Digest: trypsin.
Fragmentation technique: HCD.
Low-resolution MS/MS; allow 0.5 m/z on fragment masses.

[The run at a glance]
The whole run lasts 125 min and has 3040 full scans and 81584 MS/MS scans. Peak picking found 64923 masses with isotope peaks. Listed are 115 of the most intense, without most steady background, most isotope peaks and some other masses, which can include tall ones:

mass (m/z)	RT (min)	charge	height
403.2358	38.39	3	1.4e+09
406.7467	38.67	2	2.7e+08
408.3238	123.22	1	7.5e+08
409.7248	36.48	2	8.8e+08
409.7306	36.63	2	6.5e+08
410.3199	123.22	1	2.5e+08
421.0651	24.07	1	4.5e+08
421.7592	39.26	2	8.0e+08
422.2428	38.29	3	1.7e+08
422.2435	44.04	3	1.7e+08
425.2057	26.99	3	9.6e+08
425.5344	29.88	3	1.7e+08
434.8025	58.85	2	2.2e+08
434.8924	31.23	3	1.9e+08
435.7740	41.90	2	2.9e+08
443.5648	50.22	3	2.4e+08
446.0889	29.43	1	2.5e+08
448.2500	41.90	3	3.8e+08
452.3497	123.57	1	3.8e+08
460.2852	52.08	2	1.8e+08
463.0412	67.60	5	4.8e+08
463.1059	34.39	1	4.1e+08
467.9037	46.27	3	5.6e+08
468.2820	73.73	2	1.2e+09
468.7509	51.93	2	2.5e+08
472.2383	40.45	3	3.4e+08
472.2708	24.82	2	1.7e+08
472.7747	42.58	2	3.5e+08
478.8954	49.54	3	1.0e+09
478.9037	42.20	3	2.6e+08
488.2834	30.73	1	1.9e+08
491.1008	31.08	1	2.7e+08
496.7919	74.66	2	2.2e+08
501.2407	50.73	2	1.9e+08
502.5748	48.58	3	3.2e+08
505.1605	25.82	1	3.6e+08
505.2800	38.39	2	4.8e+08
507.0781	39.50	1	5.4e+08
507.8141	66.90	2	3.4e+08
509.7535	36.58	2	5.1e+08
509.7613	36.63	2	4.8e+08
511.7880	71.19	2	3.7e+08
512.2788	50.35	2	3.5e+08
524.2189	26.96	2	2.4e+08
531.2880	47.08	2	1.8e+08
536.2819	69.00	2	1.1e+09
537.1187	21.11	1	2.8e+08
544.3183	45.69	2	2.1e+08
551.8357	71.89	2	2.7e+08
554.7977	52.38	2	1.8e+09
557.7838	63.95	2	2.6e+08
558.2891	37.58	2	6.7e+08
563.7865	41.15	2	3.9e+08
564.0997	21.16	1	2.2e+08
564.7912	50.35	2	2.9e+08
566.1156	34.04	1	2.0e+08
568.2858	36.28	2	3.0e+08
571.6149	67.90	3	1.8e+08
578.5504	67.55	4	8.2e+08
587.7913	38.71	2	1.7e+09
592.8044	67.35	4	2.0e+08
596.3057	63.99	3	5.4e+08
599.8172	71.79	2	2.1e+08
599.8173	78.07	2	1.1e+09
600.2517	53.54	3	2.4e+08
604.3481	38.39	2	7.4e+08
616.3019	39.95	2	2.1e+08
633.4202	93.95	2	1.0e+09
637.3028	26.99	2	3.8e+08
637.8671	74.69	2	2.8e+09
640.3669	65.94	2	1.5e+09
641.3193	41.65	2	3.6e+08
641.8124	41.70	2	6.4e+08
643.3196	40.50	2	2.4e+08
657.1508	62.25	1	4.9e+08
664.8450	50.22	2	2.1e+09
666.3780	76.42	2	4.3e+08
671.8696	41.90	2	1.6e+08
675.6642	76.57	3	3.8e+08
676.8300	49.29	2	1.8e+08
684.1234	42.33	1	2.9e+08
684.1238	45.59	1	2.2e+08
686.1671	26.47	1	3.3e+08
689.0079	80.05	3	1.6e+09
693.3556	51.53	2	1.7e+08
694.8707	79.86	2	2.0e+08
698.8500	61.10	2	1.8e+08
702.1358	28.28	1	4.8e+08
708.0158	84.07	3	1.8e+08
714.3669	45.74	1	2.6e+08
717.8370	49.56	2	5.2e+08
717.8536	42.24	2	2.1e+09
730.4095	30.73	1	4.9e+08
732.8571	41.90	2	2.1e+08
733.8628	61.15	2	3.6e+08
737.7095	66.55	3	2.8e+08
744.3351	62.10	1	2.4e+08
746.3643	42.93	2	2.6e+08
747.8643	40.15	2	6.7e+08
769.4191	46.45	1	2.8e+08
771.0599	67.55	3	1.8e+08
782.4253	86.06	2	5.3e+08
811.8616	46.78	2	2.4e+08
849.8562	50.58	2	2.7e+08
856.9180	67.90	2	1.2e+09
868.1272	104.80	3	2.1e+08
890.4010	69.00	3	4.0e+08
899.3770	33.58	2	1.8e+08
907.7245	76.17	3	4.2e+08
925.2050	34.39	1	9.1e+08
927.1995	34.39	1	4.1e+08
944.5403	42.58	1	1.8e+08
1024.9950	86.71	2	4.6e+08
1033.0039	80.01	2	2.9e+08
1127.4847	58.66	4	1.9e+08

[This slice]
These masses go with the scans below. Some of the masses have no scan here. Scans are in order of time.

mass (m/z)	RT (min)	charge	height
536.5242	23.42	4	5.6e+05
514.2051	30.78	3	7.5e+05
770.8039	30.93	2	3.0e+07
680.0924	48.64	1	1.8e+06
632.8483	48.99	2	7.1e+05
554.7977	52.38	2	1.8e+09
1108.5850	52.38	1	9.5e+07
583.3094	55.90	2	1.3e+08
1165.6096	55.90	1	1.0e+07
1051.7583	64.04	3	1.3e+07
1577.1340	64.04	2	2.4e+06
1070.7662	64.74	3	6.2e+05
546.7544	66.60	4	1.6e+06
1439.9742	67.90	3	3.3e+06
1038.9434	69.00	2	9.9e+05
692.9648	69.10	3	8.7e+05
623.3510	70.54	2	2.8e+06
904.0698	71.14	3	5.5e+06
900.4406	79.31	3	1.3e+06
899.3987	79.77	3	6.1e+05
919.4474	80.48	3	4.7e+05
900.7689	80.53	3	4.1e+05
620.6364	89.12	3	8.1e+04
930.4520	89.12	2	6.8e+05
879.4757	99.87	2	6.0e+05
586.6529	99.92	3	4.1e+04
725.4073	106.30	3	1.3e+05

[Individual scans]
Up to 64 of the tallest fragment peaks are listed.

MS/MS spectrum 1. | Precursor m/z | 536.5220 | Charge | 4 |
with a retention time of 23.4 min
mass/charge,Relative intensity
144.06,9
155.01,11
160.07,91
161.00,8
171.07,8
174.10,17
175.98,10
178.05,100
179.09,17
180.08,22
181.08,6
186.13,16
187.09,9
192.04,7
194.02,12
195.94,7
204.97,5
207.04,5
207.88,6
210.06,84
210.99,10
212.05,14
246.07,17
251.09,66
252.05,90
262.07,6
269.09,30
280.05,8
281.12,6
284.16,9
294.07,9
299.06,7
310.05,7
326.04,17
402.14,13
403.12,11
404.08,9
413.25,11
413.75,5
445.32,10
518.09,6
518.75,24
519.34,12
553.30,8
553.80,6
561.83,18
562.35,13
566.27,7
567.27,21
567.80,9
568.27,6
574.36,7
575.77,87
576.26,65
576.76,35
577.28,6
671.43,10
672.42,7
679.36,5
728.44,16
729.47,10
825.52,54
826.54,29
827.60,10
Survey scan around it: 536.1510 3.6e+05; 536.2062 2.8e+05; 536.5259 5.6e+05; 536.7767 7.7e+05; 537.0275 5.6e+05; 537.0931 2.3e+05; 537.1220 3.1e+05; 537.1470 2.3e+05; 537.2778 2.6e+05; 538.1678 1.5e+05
Ranking: {"[Carbamidomethyl]-KQQQQSHNNPAPGPEGQLK": "weak", "K[Carbamidomethyl]QQQQSHNNPAPGPEGQLK": "very weak"}
Same sequence; the site is what is uncertain.
Peaks accounted for under the best match: 186.13 = b1+, 413.25 = y8++, 445.32 = y4+, 518.75 = b8++, 553.30 = b4-NH3+, 574.36 = y5+, 575.77 = b9++, 671.43 = y6+, 728.44 = y7+, 825.52 = y8+, 826.54 = y8+ M+1

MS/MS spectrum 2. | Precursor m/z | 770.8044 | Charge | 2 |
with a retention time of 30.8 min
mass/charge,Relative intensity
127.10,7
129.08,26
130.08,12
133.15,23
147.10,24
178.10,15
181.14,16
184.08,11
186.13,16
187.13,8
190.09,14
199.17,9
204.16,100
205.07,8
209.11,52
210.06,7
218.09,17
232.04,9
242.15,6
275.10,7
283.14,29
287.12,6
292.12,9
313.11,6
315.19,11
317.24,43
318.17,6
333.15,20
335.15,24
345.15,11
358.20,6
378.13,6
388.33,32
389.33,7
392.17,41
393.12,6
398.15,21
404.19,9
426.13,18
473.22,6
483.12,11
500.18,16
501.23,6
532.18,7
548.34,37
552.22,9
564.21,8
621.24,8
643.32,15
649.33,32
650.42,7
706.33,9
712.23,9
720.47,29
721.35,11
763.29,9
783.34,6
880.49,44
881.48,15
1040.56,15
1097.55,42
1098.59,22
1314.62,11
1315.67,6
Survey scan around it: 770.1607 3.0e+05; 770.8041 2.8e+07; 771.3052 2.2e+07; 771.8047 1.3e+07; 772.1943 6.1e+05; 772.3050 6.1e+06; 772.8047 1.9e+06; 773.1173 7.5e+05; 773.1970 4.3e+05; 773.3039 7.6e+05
Ranking: {"EPGC[Carbamidomethyl]GC[Carbamidomethyl]C[Carbamidomethyl]ATC[Carbamidomethyl]ALGK": "very strong"}
Peaks accounted for: 129.08 = y1-H2O+, 147.10 = y1+, 186.13 = y2-H2O+, 199.17 = a2+, 204.16 = y2+, 209.11 = b2-H2O+, 317.24 = y3+, 388.33 = y4+, 389.33 = y4+ M+1, 426.13 = b4-H2O+, 473.22 = a5+, 501.23 = b5+, 548.34 = y5+, 643.32 = b6-H2O+, 649.33 = y6+, 650.42 = y6+ M+1, 706.33 = y13++, 720.47 = y7+, 721.35 = y7+ M+1, 880.49 = y8+, 881.48 = y8+ M+1, 1040.56 = y9+, 1097.55 = y10+, 1098.59 = y10+ M+1, 1314.62 = y12+, 1315.67 = y12+ M+1

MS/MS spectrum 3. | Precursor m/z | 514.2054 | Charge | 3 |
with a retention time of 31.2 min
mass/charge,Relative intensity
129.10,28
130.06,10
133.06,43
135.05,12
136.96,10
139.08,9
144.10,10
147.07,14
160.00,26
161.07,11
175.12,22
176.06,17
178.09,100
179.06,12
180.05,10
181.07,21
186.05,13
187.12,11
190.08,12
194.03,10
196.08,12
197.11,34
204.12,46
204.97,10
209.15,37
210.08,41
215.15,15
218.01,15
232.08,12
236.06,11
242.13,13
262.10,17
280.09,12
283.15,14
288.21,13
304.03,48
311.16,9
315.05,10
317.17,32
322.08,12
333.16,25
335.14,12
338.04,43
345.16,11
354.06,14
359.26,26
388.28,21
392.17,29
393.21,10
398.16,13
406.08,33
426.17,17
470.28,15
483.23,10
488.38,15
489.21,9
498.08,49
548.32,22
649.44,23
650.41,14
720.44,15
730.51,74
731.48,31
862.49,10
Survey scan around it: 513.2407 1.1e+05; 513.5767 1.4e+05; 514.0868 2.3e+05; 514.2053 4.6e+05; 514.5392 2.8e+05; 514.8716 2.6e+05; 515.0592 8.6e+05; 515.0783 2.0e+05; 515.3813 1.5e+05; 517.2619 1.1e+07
The same neutral mass as scan 2, at another charge and at about the same time. The peaks in common include scan 2's y1+, y2+, y3+, y4+, y5+, y6+ and y7+.
Ranking: {"EPGC[Carbamidomethyl]GC[Carbamidomethyl]C[Carbamidomethyl]ATC[Carbamidomethyl]ALGK": "very strong"}
Peaks accounted for: 129.10 = y1-H2O+, 147.07 = y1+, 204.12 = y2+, 209.15 = b2-H2O+, 317.17 = y3+, 388.28 = y4+, 426.17 = b4-H2O+, 548.32 = y5+, 649.44 = y6+, 720.44 = y7+

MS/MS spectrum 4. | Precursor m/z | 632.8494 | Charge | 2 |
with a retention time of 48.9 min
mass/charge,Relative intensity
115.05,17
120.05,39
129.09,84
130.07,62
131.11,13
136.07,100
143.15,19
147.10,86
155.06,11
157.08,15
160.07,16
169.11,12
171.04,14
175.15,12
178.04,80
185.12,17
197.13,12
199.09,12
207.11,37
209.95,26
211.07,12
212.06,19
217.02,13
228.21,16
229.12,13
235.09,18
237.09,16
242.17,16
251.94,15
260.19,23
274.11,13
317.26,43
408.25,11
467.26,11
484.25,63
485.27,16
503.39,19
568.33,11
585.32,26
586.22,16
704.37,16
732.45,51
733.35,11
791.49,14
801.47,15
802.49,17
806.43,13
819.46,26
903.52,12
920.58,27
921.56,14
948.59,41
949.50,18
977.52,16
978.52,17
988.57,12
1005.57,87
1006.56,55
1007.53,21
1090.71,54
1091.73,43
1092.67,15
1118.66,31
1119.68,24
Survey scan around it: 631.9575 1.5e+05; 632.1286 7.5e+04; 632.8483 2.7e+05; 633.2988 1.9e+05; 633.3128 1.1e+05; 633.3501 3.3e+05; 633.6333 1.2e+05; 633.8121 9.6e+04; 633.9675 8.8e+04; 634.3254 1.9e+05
Ranking: unassigned

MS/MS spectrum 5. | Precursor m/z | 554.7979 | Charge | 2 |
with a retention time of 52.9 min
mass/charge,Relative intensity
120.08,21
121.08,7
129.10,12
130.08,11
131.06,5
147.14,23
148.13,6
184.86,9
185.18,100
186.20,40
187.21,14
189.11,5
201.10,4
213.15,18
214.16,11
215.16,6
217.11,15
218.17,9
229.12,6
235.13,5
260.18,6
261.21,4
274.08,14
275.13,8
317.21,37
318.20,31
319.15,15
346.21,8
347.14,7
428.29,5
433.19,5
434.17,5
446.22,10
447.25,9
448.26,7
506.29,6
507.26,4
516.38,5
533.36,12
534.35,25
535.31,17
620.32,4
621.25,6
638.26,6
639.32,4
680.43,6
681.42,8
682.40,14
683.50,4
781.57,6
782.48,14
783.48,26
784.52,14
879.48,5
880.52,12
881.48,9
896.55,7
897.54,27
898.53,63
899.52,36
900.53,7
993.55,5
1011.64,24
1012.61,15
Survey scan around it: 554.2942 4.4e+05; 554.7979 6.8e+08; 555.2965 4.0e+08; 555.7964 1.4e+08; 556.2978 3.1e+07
Ranking: {"VLDTFSEGLK": "very strong"}
Peaks accounted for: 120.08 = imm F, 129.10 = y1-H2O+, 147.14 = y1+, 185.18 = a2+, 213.15 = b2+, 260.18 = y2+, 317.21 = y3+, 428.29 = y4-H2O+, 446.22 = y4+, 516.38 = y5-NH3+, 533.36 = y5+, 680.43 = y6+, 781.57 = y7+, 879.48 = y8-NH3+, 896.55 = y8+

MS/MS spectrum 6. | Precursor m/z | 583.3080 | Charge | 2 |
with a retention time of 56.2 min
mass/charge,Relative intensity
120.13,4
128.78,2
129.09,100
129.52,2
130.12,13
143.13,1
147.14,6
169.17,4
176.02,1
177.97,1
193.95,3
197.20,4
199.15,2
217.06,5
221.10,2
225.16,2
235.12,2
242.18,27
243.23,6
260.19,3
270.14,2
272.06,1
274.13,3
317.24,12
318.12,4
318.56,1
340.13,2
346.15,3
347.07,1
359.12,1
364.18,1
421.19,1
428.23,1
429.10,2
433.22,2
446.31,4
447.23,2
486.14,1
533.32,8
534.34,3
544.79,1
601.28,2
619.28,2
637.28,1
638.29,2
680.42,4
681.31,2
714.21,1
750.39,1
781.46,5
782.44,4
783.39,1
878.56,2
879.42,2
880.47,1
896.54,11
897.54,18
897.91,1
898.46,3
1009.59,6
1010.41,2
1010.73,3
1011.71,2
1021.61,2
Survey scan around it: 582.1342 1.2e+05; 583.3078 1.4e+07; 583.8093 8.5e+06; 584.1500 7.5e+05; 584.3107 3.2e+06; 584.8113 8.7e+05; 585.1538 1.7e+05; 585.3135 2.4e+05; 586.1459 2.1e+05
Relative to scan 5, this peptide measures about 57.02 Da heavier. Recurring here: that scan's y1+, y2+, y3+, y4+, y5+, y6+, y7+ and y8+.
Ranking: {"[Carbamidomethyl]-VLDTFSEGLK": "strong"}
Peaks accounted for: 120.13 = imm F, 129.09 = a1+, 147.14 = y1+, 242.18 = a2+ or y2-H2O+, 260.19 = y2+, 317.24 = y3+, 446.31 = y4+, 447.23 = y4+ M+1, 533.32 = y5+, 534.34 = y5+ M+1, 680.42 = y6+, 781.46 = y7+, 896.54 = y8+, 1009.59 = y9+, 1010.41 = y9+ M+1

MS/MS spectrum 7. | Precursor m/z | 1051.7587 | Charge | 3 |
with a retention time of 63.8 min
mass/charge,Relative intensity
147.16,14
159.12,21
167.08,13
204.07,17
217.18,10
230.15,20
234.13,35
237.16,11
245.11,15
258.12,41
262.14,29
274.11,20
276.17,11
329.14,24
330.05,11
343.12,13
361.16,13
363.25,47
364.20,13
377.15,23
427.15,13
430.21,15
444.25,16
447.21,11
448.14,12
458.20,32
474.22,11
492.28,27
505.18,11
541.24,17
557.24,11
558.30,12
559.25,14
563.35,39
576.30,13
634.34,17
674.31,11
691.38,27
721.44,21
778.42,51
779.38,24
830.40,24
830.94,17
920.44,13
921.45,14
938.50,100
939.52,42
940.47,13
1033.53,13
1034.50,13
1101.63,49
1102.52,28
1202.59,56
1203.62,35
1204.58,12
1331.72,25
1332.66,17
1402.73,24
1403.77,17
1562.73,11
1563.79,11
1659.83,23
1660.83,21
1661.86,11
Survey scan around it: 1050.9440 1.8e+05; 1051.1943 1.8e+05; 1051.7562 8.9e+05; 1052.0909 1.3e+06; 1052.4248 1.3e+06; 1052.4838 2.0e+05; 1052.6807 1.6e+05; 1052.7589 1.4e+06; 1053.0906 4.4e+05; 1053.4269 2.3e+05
Ranking: {"NFDAGWC[Carbamidomethyl]SIGASNNPC[Carbamidomethyl]AETYC[Carbamidomethyl]GSAAESEK": "very strong"}
Peaks accounted for: 147.16 = y1+, 159.12 = imm W, 234.13 = a2+, 245.11 = b2-NH3+, 262.14 = b2+, 276.17 = y2+, 363.25 = y3+, 364.20 = y3+ M+1, 377.15 = b3+, 430.21 = b4-H2O+, 448.14 = b4+, 474.22 = y4-H2O+, 492.28 = y4+, 505.18 = b5+, 563.35 = y5+, 634.34 = y6+, 674.31 = b6-NH3+, 691.38 = b6+, 721.44 = y7+, 778.42 = y8+, 779.38 = y8+ M+1, 830.40 = y15++, 920.44 = b8-H2O+ or y9-H2O+, 921.45 = b8-NH3+ or y9-NH3+, 938.50 = y9+, 939.52 = y9+ M+1, 1033.53 = b9-H2O+, 1101.63 = y10+, 1102.52 = y10+ M+1, 1202.59 = y11+, 1203.62 = y11+ M+1, 1331.72 = y12+ or b25++, 1402.73 = y13+, 1403.77 = y13+ M+1, 1562.73 = y14+, 1563.79 = y14+ M+1, 1659.83 = y15+, 1660.83 = y15+ M+1

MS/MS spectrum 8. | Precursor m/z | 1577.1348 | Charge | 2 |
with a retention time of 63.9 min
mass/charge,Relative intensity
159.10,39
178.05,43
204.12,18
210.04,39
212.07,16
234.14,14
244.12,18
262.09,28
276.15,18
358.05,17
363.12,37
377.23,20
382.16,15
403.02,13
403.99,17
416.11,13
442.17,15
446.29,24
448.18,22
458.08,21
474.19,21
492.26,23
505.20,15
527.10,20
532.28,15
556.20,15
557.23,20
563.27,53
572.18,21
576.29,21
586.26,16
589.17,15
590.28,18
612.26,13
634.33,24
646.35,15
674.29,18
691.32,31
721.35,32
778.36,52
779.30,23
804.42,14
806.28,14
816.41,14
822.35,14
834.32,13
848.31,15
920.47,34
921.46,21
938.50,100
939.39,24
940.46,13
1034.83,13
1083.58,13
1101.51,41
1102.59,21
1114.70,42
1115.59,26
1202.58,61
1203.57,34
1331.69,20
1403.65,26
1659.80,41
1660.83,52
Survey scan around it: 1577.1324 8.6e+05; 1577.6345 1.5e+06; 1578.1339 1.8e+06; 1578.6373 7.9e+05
The same neutral mass as scan 7, in a different charge state and at about the same time. Shared peaks include scan 7's y5+, y6+, y7+, y8+, y9+, y10+, y11+ and y15+.
Ranking: {"NFDAGWC[Carbamidomethyl]SIGASNNPC[Carbamidomethyl]AETYC[Carbamidomethyl]GSAAESEK": "very strong"}
Peaks accounted for: 159.10 = imm W, 234.14 = a2+, 244.12 = b2-H2O+, 262.09 = b2+, 276.15 = y2+, 363.12 = y3+, 377.23 = b3+, 448.18 = b4+, 474.19 = y4-H2O+, 492.26 = y4+, 505.20 = b5+, 563.27 = y5+, 634.33 = y6+, 674.29 = b6-NH3+, 691.32 = b6+, 721.35 = y7+, 778.36 = y8+, 779.30 = y8+ M+1, 834.32 = b7-NH3+, 920.47 = b8-H2O+ or y9-H2O+, 938.50 = y9+, 939.39 = y9+ M+1, 1101.51 = y10+, 1102.59 = y10+ M+1, 1202.58 = y11+, 1203.57 = y11+ M+1, 1331.69 = y12+, 1659.80 = y15+, 1660.83 = y15+ M+1

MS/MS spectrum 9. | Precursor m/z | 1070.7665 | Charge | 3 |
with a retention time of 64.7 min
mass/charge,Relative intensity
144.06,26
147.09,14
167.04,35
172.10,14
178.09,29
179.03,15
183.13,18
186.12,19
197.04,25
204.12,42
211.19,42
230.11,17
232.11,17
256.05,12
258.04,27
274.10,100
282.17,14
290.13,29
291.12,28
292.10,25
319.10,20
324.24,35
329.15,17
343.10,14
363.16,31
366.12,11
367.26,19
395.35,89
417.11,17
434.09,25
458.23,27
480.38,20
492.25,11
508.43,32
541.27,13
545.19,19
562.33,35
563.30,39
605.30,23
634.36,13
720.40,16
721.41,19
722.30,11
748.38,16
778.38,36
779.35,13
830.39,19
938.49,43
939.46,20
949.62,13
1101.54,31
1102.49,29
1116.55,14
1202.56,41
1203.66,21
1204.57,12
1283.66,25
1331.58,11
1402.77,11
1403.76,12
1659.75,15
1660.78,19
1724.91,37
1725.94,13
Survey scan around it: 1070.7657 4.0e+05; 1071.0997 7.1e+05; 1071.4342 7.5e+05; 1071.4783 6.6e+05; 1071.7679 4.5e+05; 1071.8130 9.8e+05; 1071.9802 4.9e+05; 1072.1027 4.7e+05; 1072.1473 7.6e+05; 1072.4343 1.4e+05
Relative to scan 8, this peptide measures about 57.02 Da heavier. Shared peaks include that scan's y6+, y7+, y8+, y9+, y10+, y11+, y12+ and y15+. Shifted by that mass: scan 8's b2+ to 319.10, b3+ to 434.09, b5+ to 562.33, b6+ to 748.38.
Ranking: {"[Carbamidomethyl]-NFDAGWC[Carbamidomethyl]SIGASNNPC[Carbamidomethyl]AETYC[Carbamidomethyl]GSAAESEK": "strong"}
Peaks accounted for: 144.06 = a1+, 147.09 = y1+, 172.10 = b1+, 319.10 = b2+, 363.16 = y3+, 417.11 = b3-NH3+, 434.09 = b3+, 492.25 = y4+, 545.19 = b5-NH3+ or y5-H2O+, 562.33 = b5+, 563.30 = y5+, 634.36 = y6+, 720.40 = a6+, 721.41 = y7+, 722.30 = y7+ M+1, 748.38 = b6+, 778.38 = y8+, 779.35 = y8+ M+1, 830.39 = y15++, 938.49 = y9+, 939.46 = y9+ M+1, 1101.54 = y10+, 1202.56 = y11+, 1203.66 = y11+ M+1, 1331.58 = y12+, 1402.77 = y13+, 1403.76 = y13+ M+1, 1659.75 = y15+, 1660.78 = y15+ M+1

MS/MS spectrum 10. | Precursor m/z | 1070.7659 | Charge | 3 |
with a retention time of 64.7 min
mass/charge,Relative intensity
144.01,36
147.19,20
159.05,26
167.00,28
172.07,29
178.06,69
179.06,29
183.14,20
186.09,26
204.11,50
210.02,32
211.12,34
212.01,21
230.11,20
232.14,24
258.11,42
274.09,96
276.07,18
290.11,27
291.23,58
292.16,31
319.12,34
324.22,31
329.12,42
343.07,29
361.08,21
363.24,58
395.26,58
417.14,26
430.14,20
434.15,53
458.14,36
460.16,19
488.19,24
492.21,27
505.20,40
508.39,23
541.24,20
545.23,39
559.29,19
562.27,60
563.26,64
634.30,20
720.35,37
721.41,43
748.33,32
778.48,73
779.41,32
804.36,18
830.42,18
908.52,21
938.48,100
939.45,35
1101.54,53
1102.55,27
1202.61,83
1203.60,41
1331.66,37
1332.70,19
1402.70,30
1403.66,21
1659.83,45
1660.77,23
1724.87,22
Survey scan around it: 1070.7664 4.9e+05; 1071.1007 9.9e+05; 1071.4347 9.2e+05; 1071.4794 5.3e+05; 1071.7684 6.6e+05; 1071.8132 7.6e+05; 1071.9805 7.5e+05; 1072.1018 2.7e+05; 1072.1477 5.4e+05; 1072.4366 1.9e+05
Same precursor as scan 9 and at about the same time. Shared peaks include that scan's y8+, y9+, y10+, y11+, y12+, y13+, y15+ and y15++.
Ranking: {"[Carbamidomethyl]-NFDAGWC[Carbamidomethyl]SIGASNNPC[Carbamidomethyl]AETYC[Carbamidomethyl]GSAAESEK": "strong"}
Peaks accounted for: 144.01 = a1+, 147.19 = y1+, 159.05 = imm W, 172.07 = b1+, 291.23 = a2+, 319.12 = b2+, 363.24 = y3+, 417.14 = b3-NH3+, 434.15 = b3+, 488.19 = b4-NH3+, 492.21 = y4+, 505.20 = b4+, 562.27 = b5+, 563.26 = y5+, 634.30 = y6+, 721.41 = y7+, 748.33 = b6+, 778.48 = y8+, 779.41 = y8+ M+1, 830.42 = y15++, 908.52 = b7+, 938.48 = y9+, 939.45 = y9+ M+1, 1101.54 = y10+, 1102.55 = y10+ M+1, 1202.61 = y11+, 1203.60 = y11+ M+1, 1331.66 = y12+, 1332.70 = y12+ M+1, 1402.70 = y13+, 1403.66 = y13+ M+1, 1659.83 = y15+, 1660.77 = y15+ M+1

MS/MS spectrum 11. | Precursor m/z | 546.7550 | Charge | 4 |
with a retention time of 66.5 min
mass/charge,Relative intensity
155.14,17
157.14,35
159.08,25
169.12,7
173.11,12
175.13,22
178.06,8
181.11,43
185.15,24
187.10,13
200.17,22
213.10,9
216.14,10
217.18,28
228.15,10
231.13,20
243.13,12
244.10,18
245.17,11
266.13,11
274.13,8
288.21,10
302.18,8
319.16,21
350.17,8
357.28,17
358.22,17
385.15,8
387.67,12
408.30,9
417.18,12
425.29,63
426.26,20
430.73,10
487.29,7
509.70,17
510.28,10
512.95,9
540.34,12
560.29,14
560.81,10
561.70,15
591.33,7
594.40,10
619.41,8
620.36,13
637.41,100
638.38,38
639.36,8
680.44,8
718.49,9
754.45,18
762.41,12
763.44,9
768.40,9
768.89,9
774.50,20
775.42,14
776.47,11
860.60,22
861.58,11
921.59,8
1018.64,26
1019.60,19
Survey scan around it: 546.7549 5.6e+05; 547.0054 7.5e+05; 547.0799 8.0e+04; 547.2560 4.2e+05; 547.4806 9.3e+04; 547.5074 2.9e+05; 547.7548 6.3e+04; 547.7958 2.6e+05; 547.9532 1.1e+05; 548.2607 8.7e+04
Ranking: unidentified

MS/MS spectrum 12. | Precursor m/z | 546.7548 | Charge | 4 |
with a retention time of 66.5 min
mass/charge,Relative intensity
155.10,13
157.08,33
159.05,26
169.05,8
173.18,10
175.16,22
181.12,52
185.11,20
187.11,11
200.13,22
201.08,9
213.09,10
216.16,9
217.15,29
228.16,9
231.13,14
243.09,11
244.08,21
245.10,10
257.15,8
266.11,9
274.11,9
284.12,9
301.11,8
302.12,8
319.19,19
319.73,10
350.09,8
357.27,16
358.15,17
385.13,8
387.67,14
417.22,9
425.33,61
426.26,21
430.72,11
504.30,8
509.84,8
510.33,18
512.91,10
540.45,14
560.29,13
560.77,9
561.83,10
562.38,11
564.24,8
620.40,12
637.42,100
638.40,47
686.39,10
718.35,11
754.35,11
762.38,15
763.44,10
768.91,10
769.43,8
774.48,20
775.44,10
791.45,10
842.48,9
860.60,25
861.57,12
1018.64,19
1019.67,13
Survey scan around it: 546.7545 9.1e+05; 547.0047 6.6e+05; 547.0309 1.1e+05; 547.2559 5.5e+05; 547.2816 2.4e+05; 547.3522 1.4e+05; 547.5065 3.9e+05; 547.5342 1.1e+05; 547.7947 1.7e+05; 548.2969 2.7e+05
Ranking: {"MGLAM[Carbamidomethyl]GGAGGASFDRAIEMER": "very weak", "[Carbamidomethyl]-MGLAMGGAGGASFDRAIEMER": "very weak"}
Same sequence; the site is what is uncertain.
Peaks accounted for under the best match: 157.08 = y1-H2O+, 175.16 = y1+, 504.30 = y14+++, 509.84 = b12++, 564.24 = y4+, 860.60 = b10+, 861.57 = b10+ M+1, 1018.64 = b12+

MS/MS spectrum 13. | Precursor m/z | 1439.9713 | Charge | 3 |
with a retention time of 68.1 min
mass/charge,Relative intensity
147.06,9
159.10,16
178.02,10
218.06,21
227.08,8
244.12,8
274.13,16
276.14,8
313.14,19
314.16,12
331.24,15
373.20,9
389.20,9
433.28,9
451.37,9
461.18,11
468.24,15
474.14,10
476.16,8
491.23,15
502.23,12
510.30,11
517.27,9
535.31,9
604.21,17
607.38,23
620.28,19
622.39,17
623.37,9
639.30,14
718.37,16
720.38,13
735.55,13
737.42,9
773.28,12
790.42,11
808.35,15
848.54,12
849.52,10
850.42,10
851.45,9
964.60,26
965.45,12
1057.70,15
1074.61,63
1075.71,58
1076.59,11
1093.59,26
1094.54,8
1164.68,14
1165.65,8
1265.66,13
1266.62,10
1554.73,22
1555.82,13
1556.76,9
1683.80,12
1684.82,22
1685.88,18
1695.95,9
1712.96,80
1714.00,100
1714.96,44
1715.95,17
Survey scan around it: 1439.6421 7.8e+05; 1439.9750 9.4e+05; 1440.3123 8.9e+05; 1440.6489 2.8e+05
Ranking: {"WC[Carbamidomethyl]AIGHQERTKC[Carbamidomethyl]DQWSGFSGGAIEC[Carbamidomethyl]ETAENTEEC[Carbamidomethyl]IAK selected as M+2": "moderate"}
Peaks accounted for: 147.06 = y1+, 159.10 = imm W, 218.06 = y2+, 313.14 = y3-H2O+, 331.24 = y3+, 491.23 = y4+, 620.28 = y5+, 850.42 = y7+, 964.60 = y8+, 1093.59 = y9+, 1094.54 = y9+ M+1, 1164.68 = y10+, 1165.65 = y10+ M+1, 1265.66 = y11+, 1266.62 = y11+ M+1, 1554.73 = y13+, 1555.82 = y13+ M+1, 1683.80 = y14+

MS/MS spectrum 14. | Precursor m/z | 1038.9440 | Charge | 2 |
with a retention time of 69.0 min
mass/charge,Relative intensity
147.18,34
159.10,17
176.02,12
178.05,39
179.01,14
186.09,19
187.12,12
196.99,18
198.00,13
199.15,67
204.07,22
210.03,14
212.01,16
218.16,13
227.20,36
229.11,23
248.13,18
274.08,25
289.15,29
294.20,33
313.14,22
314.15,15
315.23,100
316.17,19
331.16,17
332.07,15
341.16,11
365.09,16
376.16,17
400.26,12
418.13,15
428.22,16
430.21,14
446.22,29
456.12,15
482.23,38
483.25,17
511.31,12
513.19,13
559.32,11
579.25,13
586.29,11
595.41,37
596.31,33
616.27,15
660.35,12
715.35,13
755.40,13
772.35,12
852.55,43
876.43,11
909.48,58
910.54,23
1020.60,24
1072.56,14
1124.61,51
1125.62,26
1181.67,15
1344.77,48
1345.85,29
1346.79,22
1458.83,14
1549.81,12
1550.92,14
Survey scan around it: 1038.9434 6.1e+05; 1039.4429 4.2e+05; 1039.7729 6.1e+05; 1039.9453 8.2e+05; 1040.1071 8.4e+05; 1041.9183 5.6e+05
Ranking: {"EDSC[Carbamidomethyl]QLGYSQGPC[Carbamidomethyl]LGMFK": "very strong"}
Peaks accounted for: 147.18 = y1+, 227.20 = b2-H2O+, 294.20 = y2+, 482.23 = y4+, 595.41 = y5+, 715.35 = b6-H2O+, 755.40 = y6+, 772.35 = b7-H2O+, 852.55 = y7+, 909.48 = y8+, 910.54 = y8+ M+1, 1124.61 = y10+, 1125.62 = y10+ M+1, 1344.77 = y12+, 1345.85 = y12+ M+1

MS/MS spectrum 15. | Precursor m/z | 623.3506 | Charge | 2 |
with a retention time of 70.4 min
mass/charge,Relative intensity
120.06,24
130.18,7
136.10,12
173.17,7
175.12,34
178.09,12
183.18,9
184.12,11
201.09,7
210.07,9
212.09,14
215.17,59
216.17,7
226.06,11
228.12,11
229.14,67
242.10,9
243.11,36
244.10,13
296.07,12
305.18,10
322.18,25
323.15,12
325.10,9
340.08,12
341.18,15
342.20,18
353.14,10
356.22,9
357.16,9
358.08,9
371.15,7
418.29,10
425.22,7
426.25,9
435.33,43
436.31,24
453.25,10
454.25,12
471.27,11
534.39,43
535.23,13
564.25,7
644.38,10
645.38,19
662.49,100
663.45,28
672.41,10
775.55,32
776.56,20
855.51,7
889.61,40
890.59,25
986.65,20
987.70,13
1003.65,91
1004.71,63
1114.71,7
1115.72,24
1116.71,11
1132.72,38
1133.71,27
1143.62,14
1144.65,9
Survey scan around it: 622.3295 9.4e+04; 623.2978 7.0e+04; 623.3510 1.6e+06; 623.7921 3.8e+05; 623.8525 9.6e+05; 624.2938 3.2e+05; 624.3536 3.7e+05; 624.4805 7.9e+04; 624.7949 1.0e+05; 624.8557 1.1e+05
Ranking: {"IENNLQVLFR": "very strong"}
Peaks accounted for: 120.06 = imm F, 175.12 = y1+, 215.17 = a2+, 243.11 = b2+, 305.18 = y2-NH3+, 322.18 = y2+, 357.16 = b3+, 418.29 = y3-NH3+, 435.33 = y3+, 453.25 = b4-H2O+, 454.25 = b4-NH3+, 471.27 = b4+, 534.39 = y4+, 535.23 = y4+ M+1, 645.38 = y5-NH3+, 662.49 = y5+, 663.45 = y5+ M+1, 775.55 = y6+, 776.56 = y6+ M+1, 889.61 = y7+, 890.59 = y7+ M+1, 1003.65 = y8+, 1004.71 = y8+ M+1, 1114.71 = y9-H2O+, 1132.72 = y9+, 1133.71 = y9+ M+1

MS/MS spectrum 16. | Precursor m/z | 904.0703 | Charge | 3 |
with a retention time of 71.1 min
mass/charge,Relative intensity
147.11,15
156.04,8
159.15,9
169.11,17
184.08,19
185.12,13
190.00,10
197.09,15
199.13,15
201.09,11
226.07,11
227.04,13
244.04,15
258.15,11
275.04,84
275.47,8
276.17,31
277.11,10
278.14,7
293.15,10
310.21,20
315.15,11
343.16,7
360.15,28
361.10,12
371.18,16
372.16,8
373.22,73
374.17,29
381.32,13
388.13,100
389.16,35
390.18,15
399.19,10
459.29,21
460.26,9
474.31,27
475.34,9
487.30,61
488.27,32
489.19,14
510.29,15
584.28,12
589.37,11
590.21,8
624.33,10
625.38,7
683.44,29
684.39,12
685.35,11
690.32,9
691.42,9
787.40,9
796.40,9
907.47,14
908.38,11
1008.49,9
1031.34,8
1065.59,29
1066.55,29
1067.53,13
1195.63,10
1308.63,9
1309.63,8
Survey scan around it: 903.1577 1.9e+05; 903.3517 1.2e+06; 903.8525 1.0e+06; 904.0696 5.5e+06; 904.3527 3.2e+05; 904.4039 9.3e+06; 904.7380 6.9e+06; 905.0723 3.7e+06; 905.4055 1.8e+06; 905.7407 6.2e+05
Ranking: {"[Carbamidomethyl]-C[Carbamidomethyl]GLVPVLAENYENEGTGC[Carbamidomethyl]TDTPEK": "moderate"}
Peaks accounted for: 147.11 = y1+, 190.00 = a1+, 258.15 = y2-H2O+, 275.04 = b2+, 276.17 = y2+, 360.15 = a3+, 373.22 = y3+, 388.13 = b3+, 389.16 = b3+ M+1, 459.29 = a4+, 474.31 = y4+, 475.34 = y4+ M+1, 487.30 = b4+, 584.28 = b5+, 589.37 = y5+, 683.44 = b6+, 684.39 = b6+ M+1, 690.32 = y6+, 796.40 = b7+, 907.47 = y8+, 1008.49 = y9+, 1065.59 = y10+, 1308.63 = y12+, 1309.63 = y12+ M+1

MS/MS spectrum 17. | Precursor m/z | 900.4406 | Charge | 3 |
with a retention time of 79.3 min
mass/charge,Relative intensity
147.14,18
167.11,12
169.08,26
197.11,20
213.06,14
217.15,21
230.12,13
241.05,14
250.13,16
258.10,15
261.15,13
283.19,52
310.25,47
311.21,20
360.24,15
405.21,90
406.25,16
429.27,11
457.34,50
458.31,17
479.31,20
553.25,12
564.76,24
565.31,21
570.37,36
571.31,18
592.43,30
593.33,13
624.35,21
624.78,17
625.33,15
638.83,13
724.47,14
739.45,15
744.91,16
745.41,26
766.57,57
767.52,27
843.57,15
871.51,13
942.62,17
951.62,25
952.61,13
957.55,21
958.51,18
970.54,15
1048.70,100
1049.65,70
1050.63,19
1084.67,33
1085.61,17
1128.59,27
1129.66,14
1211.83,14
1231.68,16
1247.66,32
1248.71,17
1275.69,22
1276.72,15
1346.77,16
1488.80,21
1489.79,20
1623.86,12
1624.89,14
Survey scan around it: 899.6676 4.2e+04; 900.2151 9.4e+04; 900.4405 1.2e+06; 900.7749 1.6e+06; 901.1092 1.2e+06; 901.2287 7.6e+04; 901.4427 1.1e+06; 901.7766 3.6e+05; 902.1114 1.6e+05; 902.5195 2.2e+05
Ranking: {"C[Carbamidomethyl]PFPSRPDNGFVNYPANPVLFYK": "very strong"}
Peaks accounted for: 147.14 = y1+, 230.12 = a2+, 258.10 = b2+, 310.25 = y2+, 405.21 = b3+, 406.25 = b3+ M+1, 457.34 = y3+, 458.31 = y3+ M+1, 479.31 = b8++, 564.76 = b10++, 570.37 = y4+, 744.91 = b13++, 745.41 = b6+, 766.57 = y6+, 767.52 = y6+ M+1, 951.62 = y8+, 952.61 = y8+ M+1, 957.55 = b8+, 1048.70 = y9+, 1049.65 = y9+ M+1, 1128.59 = b10+, 1129.66 = b10+ M+1, 1211.83 = y10+, 1275.69 = b11+, 1276.72 = b11+ M+1, 1488.80 = b13+, 1489.79 = b13+ M+1

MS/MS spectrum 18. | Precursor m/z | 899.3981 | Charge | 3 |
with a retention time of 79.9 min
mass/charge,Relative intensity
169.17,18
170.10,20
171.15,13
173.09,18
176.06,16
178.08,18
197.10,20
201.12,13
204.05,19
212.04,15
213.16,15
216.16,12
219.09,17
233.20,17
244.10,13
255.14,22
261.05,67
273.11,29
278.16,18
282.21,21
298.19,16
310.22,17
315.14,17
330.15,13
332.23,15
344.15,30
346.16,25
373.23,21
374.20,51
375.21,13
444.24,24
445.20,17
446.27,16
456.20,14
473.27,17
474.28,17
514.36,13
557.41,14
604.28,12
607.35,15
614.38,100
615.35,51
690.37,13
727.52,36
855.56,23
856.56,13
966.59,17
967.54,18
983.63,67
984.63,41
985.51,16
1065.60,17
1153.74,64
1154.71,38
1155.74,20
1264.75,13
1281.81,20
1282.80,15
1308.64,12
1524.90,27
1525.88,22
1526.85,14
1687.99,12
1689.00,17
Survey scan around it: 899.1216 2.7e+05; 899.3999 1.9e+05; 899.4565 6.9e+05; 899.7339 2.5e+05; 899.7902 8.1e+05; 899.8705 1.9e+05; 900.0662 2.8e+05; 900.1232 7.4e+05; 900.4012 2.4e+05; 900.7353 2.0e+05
Ranking: {"[Carbamyl]-C[Carbamidomethyl]GLVPVLAENYENEGTGC[Carbamidomethyl]TDTPEK": "weak"}
Peaks accounted for: 176.06 = a1+, 204.05 = b1+, 233.20 = a2+, 261.05 = b2+, 346.16 = a3+, 373.23 = y3+, 374.20 = b3+, 375.21 = b3+ M+1, 456.20 = y4-H2O+ or b4-NH3+, 473.27 = b4+, 690.37 = y6+, 1065.60 = y10+, 1153.74 = b21-H2O++, 1308.64 = y12+

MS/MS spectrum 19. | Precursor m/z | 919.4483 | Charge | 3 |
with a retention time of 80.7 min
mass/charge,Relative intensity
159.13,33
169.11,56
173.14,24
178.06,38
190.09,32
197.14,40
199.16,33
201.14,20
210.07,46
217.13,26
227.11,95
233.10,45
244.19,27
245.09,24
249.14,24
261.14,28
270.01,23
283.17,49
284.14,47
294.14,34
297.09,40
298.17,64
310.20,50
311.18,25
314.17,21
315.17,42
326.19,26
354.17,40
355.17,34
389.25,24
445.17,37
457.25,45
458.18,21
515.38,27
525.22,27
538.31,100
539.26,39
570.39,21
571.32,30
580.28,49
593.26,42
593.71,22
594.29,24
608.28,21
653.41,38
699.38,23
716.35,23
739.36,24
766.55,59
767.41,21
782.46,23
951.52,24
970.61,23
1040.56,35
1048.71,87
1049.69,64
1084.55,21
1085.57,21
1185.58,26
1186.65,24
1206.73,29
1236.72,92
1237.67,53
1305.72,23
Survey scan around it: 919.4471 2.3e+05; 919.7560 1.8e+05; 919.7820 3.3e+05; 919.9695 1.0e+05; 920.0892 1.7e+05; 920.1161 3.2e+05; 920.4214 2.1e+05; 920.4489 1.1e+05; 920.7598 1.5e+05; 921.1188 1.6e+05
Ranking: {"[Carbamidomethyl]-C[Carbamidomethyl]PFPSRPDNGFVNYPANPVLFYK": "very weak"}
Peaks accounted for: 190.09 = a1+, 310.20 = y2+, 315.17 = b2+, 457.25 = y3+, 570.39 = y4+, 593.26 = b10++, 716.35 = b12++, 766.55 = y6+, 767.41 = y6+ M+1, 951.52 = y8+, 1048.71 = y9+, 1049.69 = y9+ M+1, 1185.58 = b10+, 1186.65 = b10+ M+1, 1305.72 = b22++

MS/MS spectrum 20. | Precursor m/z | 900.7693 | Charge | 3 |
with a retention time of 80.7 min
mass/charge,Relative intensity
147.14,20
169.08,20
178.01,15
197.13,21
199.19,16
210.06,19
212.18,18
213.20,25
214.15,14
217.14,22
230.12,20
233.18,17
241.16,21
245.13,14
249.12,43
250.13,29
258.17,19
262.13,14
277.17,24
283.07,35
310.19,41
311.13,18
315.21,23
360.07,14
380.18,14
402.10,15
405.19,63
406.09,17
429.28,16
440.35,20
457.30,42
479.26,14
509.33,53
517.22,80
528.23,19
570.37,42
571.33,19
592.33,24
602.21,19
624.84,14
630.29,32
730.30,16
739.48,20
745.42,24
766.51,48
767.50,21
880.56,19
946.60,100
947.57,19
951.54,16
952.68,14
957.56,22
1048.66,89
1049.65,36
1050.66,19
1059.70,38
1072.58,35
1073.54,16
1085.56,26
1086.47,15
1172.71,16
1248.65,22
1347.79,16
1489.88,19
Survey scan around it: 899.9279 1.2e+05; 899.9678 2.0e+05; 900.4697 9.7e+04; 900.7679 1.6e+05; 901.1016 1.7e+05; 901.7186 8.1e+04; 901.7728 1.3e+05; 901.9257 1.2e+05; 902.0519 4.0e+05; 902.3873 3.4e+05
Against scan 17, the neutral mass is about 0.99 Da heavier. Recurring here: scan 17's b8++, y1+, y2+, y3+, y4+, y6+, y8+ and y9+.
Ranking: {"C[Carbamidomethyl]PFPSRPDN[Deamidated]GFVNYPANPVLFYK": "strong"}
Peaks accounted for: 147.14 = y1+, 230.12 = a2+, 258.17 = b2+, 310.19 = y2+, 405.19 = b3+, 406.09 = b3+ M+1, 457.30 = y3+, 479.26 = b8++, 570.37 = y4+, 745.42 = b6+ or b13++, 766.51 = y6+, 767.50 = y6+ M+1, 880.56 = y7+, 951.54 = y8+, 957.56 = b8+, 1048.66 = y9+, 1049.65 = y9+ M+1, 1072.58 = b9+, 1073.54 = b9+ M+1

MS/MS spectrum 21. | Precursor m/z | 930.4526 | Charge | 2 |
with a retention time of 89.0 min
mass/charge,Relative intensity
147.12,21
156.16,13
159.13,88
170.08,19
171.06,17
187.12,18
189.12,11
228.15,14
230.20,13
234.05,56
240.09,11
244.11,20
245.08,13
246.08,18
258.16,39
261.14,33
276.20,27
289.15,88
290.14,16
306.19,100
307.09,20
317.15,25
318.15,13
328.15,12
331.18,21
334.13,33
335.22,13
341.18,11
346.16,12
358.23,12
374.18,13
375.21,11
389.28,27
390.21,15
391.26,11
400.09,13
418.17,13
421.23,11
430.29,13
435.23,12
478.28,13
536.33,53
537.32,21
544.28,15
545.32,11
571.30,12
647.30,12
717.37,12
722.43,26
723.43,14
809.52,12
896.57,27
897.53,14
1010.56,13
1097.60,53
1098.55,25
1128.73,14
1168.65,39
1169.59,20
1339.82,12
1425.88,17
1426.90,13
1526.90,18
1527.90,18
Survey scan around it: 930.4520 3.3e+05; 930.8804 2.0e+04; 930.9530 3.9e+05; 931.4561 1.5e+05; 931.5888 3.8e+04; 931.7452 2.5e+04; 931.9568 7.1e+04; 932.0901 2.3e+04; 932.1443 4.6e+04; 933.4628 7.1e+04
Ranking: {"WFTSGLASNSSWFLEK": "very strong"}
Peaks accounted for: 147.12 = y1+, 258.16 = y2-H2O+, 276.20 = y2+, 306.19 = a2+, 334.13 = b2+, 389.28 = y3+, 435.23 = b3+, 536.33 = y4+, 537.32 = y4+ M+1, 722.43 = y5+, 723.43 = y5+ M+1, 809.52 = y6+, 896.57 = y7+, 897.53 = y7+ M+1, 1010.56 = y8+, 1097.60 = y9+, 1098.55 = y9+ M+1, 1168.65 = y10+, 1169.59 = y10+ M+1, 1425.88 = y13+, 1426.90 = y13+ M+1, 1526.90 = y14+, 1527.90 = y14+ M+1

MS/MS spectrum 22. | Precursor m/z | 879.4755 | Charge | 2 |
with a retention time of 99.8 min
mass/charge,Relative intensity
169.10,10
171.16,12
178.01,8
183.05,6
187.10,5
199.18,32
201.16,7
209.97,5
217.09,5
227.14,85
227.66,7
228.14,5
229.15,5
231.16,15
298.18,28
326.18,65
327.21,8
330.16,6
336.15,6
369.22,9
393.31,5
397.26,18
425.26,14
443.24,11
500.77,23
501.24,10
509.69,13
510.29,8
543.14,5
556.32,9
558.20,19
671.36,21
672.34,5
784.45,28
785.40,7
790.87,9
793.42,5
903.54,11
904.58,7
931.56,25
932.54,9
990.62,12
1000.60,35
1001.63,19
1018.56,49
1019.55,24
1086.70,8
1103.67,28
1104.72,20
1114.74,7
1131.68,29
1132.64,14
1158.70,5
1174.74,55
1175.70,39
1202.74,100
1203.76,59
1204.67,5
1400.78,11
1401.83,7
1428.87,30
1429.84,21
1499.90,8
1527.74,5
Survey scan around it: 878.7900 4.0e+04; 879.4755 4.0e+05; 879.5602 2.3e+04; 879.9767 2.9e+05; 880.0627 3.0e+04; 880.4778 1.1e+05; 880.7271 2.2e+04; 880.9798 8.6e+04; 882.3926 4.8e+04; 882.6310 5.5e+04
Ranking: {"RGNDDLLFSIAPEVVL": "very strong"}
Peaks accounted for: 231.16 = y2+, 330.16 = y3+, 425.26 = b4-H2O+, 443.24 = b4+, 556.32 = y5+, 558.20 = b5+, 671.36 = b6+, 672.34 = b6+ M+1, 784.45 = b7+, 785.40 = b7+ M+1, 903.54 = a8+, 931.56 = b8+, 932.54 = b8+ M+1, 1000.60 = b9-H2O+, 1001.63 = b9-H2O+ M+1, 1018.56 = b9+, 1019.55 = b9+ M+1, 1103.67 = a10+, 1114.74 = b10-NH3+, 1131.68 = b10+, 1132.64 = b10+ M+1, 1202.74 = b11+, 1203.76 = b11+ M+1, 1400.78 = a13+, 1428.87 = b13+, 1429.84 = b13+ M+1, 1499.90 = a14+

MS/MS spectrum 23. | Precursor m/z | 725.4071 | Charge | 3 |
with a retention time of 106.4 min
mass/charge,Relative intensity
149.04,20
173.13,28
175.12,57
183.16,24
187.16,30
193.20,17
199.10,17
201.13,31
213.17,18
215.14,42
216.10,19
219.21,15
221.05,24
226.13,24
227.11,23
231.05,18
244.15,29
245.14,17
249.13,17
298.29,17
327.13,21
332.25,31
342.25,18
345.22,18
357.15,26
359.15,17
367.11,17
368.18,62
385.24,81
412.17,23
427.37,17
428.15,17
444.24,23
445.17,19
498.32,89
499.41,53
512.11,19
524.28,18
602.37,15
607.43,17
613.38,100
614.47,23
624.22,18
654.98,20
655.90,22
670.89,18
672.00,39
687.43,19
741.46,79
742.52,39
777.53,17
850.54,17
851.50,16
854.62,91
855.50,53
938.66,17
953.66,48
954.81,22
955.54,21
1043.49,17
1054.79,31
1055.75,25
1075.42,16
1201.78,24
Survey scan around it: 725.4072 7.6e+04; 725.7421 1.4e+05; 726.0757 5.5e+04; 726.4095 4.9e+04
Ranking: {"VTNETLTLTFTVLQDIPIR": "very strong"}
Peaks accounted for: 173.13 = a2+, 175.12 = y1+, 183.16 = b2-H2O+, 193.20 = y3++, 201.13 = b2+, 385.24 = y3+, 444.24 = b4+, 498.32 = y4+, 602.37 = b11-H2O++, 613.38 = y5+, 614.47 = y5+ M+1, 741.46 = y6+, 742.52 = y6+ M+1, 854.62 = y7+, 855.50 = y7+ M+1, 953.66 = y8+, 954.81 = y8+ M+1, 955.54 = b9-H2O+, 1054.79 = y9+, 1055.75 = y9+ M+1, 1201.78 = y10+

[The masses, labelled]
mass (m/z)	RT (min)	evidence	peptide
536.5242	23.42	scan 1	[Carbamidomethyl]-KQQQQSHNNPAPGPEGQLK (uncertain)
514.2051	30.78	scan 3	EPGC[Carbamidomethyl]GC[Carbamidomethyl]C[Carbamidomethyl]ATC[Carbamidomethyl]ALGK
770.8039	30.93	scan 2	EPGC[Carbamidomethyl]GC[Carbamidomethyl]C[Carbamidomethyl]ATC[Carbamidomethyl]ALGK
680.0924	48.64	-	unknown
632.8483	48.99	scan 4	unknown
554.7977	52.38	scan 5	VLDTFSEGLK
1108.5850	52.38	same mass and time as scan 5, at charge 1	VLDTFSEGLK
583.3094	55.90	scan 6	[Carbamidomethyl]-VLDTFSEGLK
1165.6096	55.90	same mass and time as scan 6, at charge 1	[Carbamidomethyl]-VLDTFSEGLK
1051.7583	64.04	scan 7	NFDAGWC[Carbamidomethyl]SIGASNNPC[Carbamidomethyl]AETYC[Carbamidomethyl]GSAAESEK
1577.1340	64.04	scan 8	NFDAGWC[Carbamidomethyl]SIGASNNPC[Carbamidomethyl]AETYC[Carbamidomethyl]GSAAESEK
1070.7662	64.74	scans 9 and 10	[Carbamidomethyl]-NFDAGWC[Carbamidomethyl]SIGASNNPC[Carbamidomethyl]AETYC[Carbamidomethyl]GSAAESEK
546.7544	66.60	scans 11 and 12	MGLAM[Carbamidomethyl]GGAGGASFDRAIEMER (only a guess)
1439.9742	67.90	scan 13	WC[Carbamidomethyl]AIGHQERTKC[Carbamidomethyl]DQWSGFSGGAIEC[Carbamidomethyl]ETAENTEEC[Carbamidomethyl]IAK selected as M+2 (uncertain)
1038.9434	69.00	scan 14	EDSC[Carbamidomethyl]QLGYSQGPC[Carbamidomethyl]LGMFK
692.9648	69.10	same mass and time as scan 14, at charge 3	EDSC[Carbamidomethyl]QLGYSQGPC[Carbamidomethyl]LGMFK
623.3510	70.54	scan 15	IENNLQVLFR
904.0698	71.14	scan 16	[Carbamidomethyl]-C[Carbamidomethyl]GLVPVLAENYENEGTGC[Carbamidomethyl]TDTPEK (uncertain)
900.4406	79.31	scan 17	C[Carbamidomethyl]PFPSRPDNGFVNYPANPVLFYK
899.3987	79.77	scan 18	[Carbamyl]-C[Carbamidomethyl]GLVPVLAENYENEGTGC[Carbamidomethyl]TDTPEK (only a guess)
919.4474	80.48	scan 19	[Carbamidomethyl]-C[Carbamidomethyl]PFPSRPDNGFVNYPANPVLFYK (only a guess)
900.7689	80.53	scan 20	C[Carbamidomethyl]PFPSRPDN[Deamidated]GFVNYPANPVLFYK
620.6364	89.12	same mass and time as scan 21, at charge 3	WFTSGLASNSSWFLEK
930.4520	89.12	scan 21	WFTSGLASNSSWFLEK
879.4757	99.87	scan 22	RGNDDLLFSIAPEVVL
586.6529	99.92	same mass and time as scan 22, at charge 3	RGNDDLLFSIAPEVVL
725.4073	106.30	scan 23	VTNETLTLTFTVLQDIPIR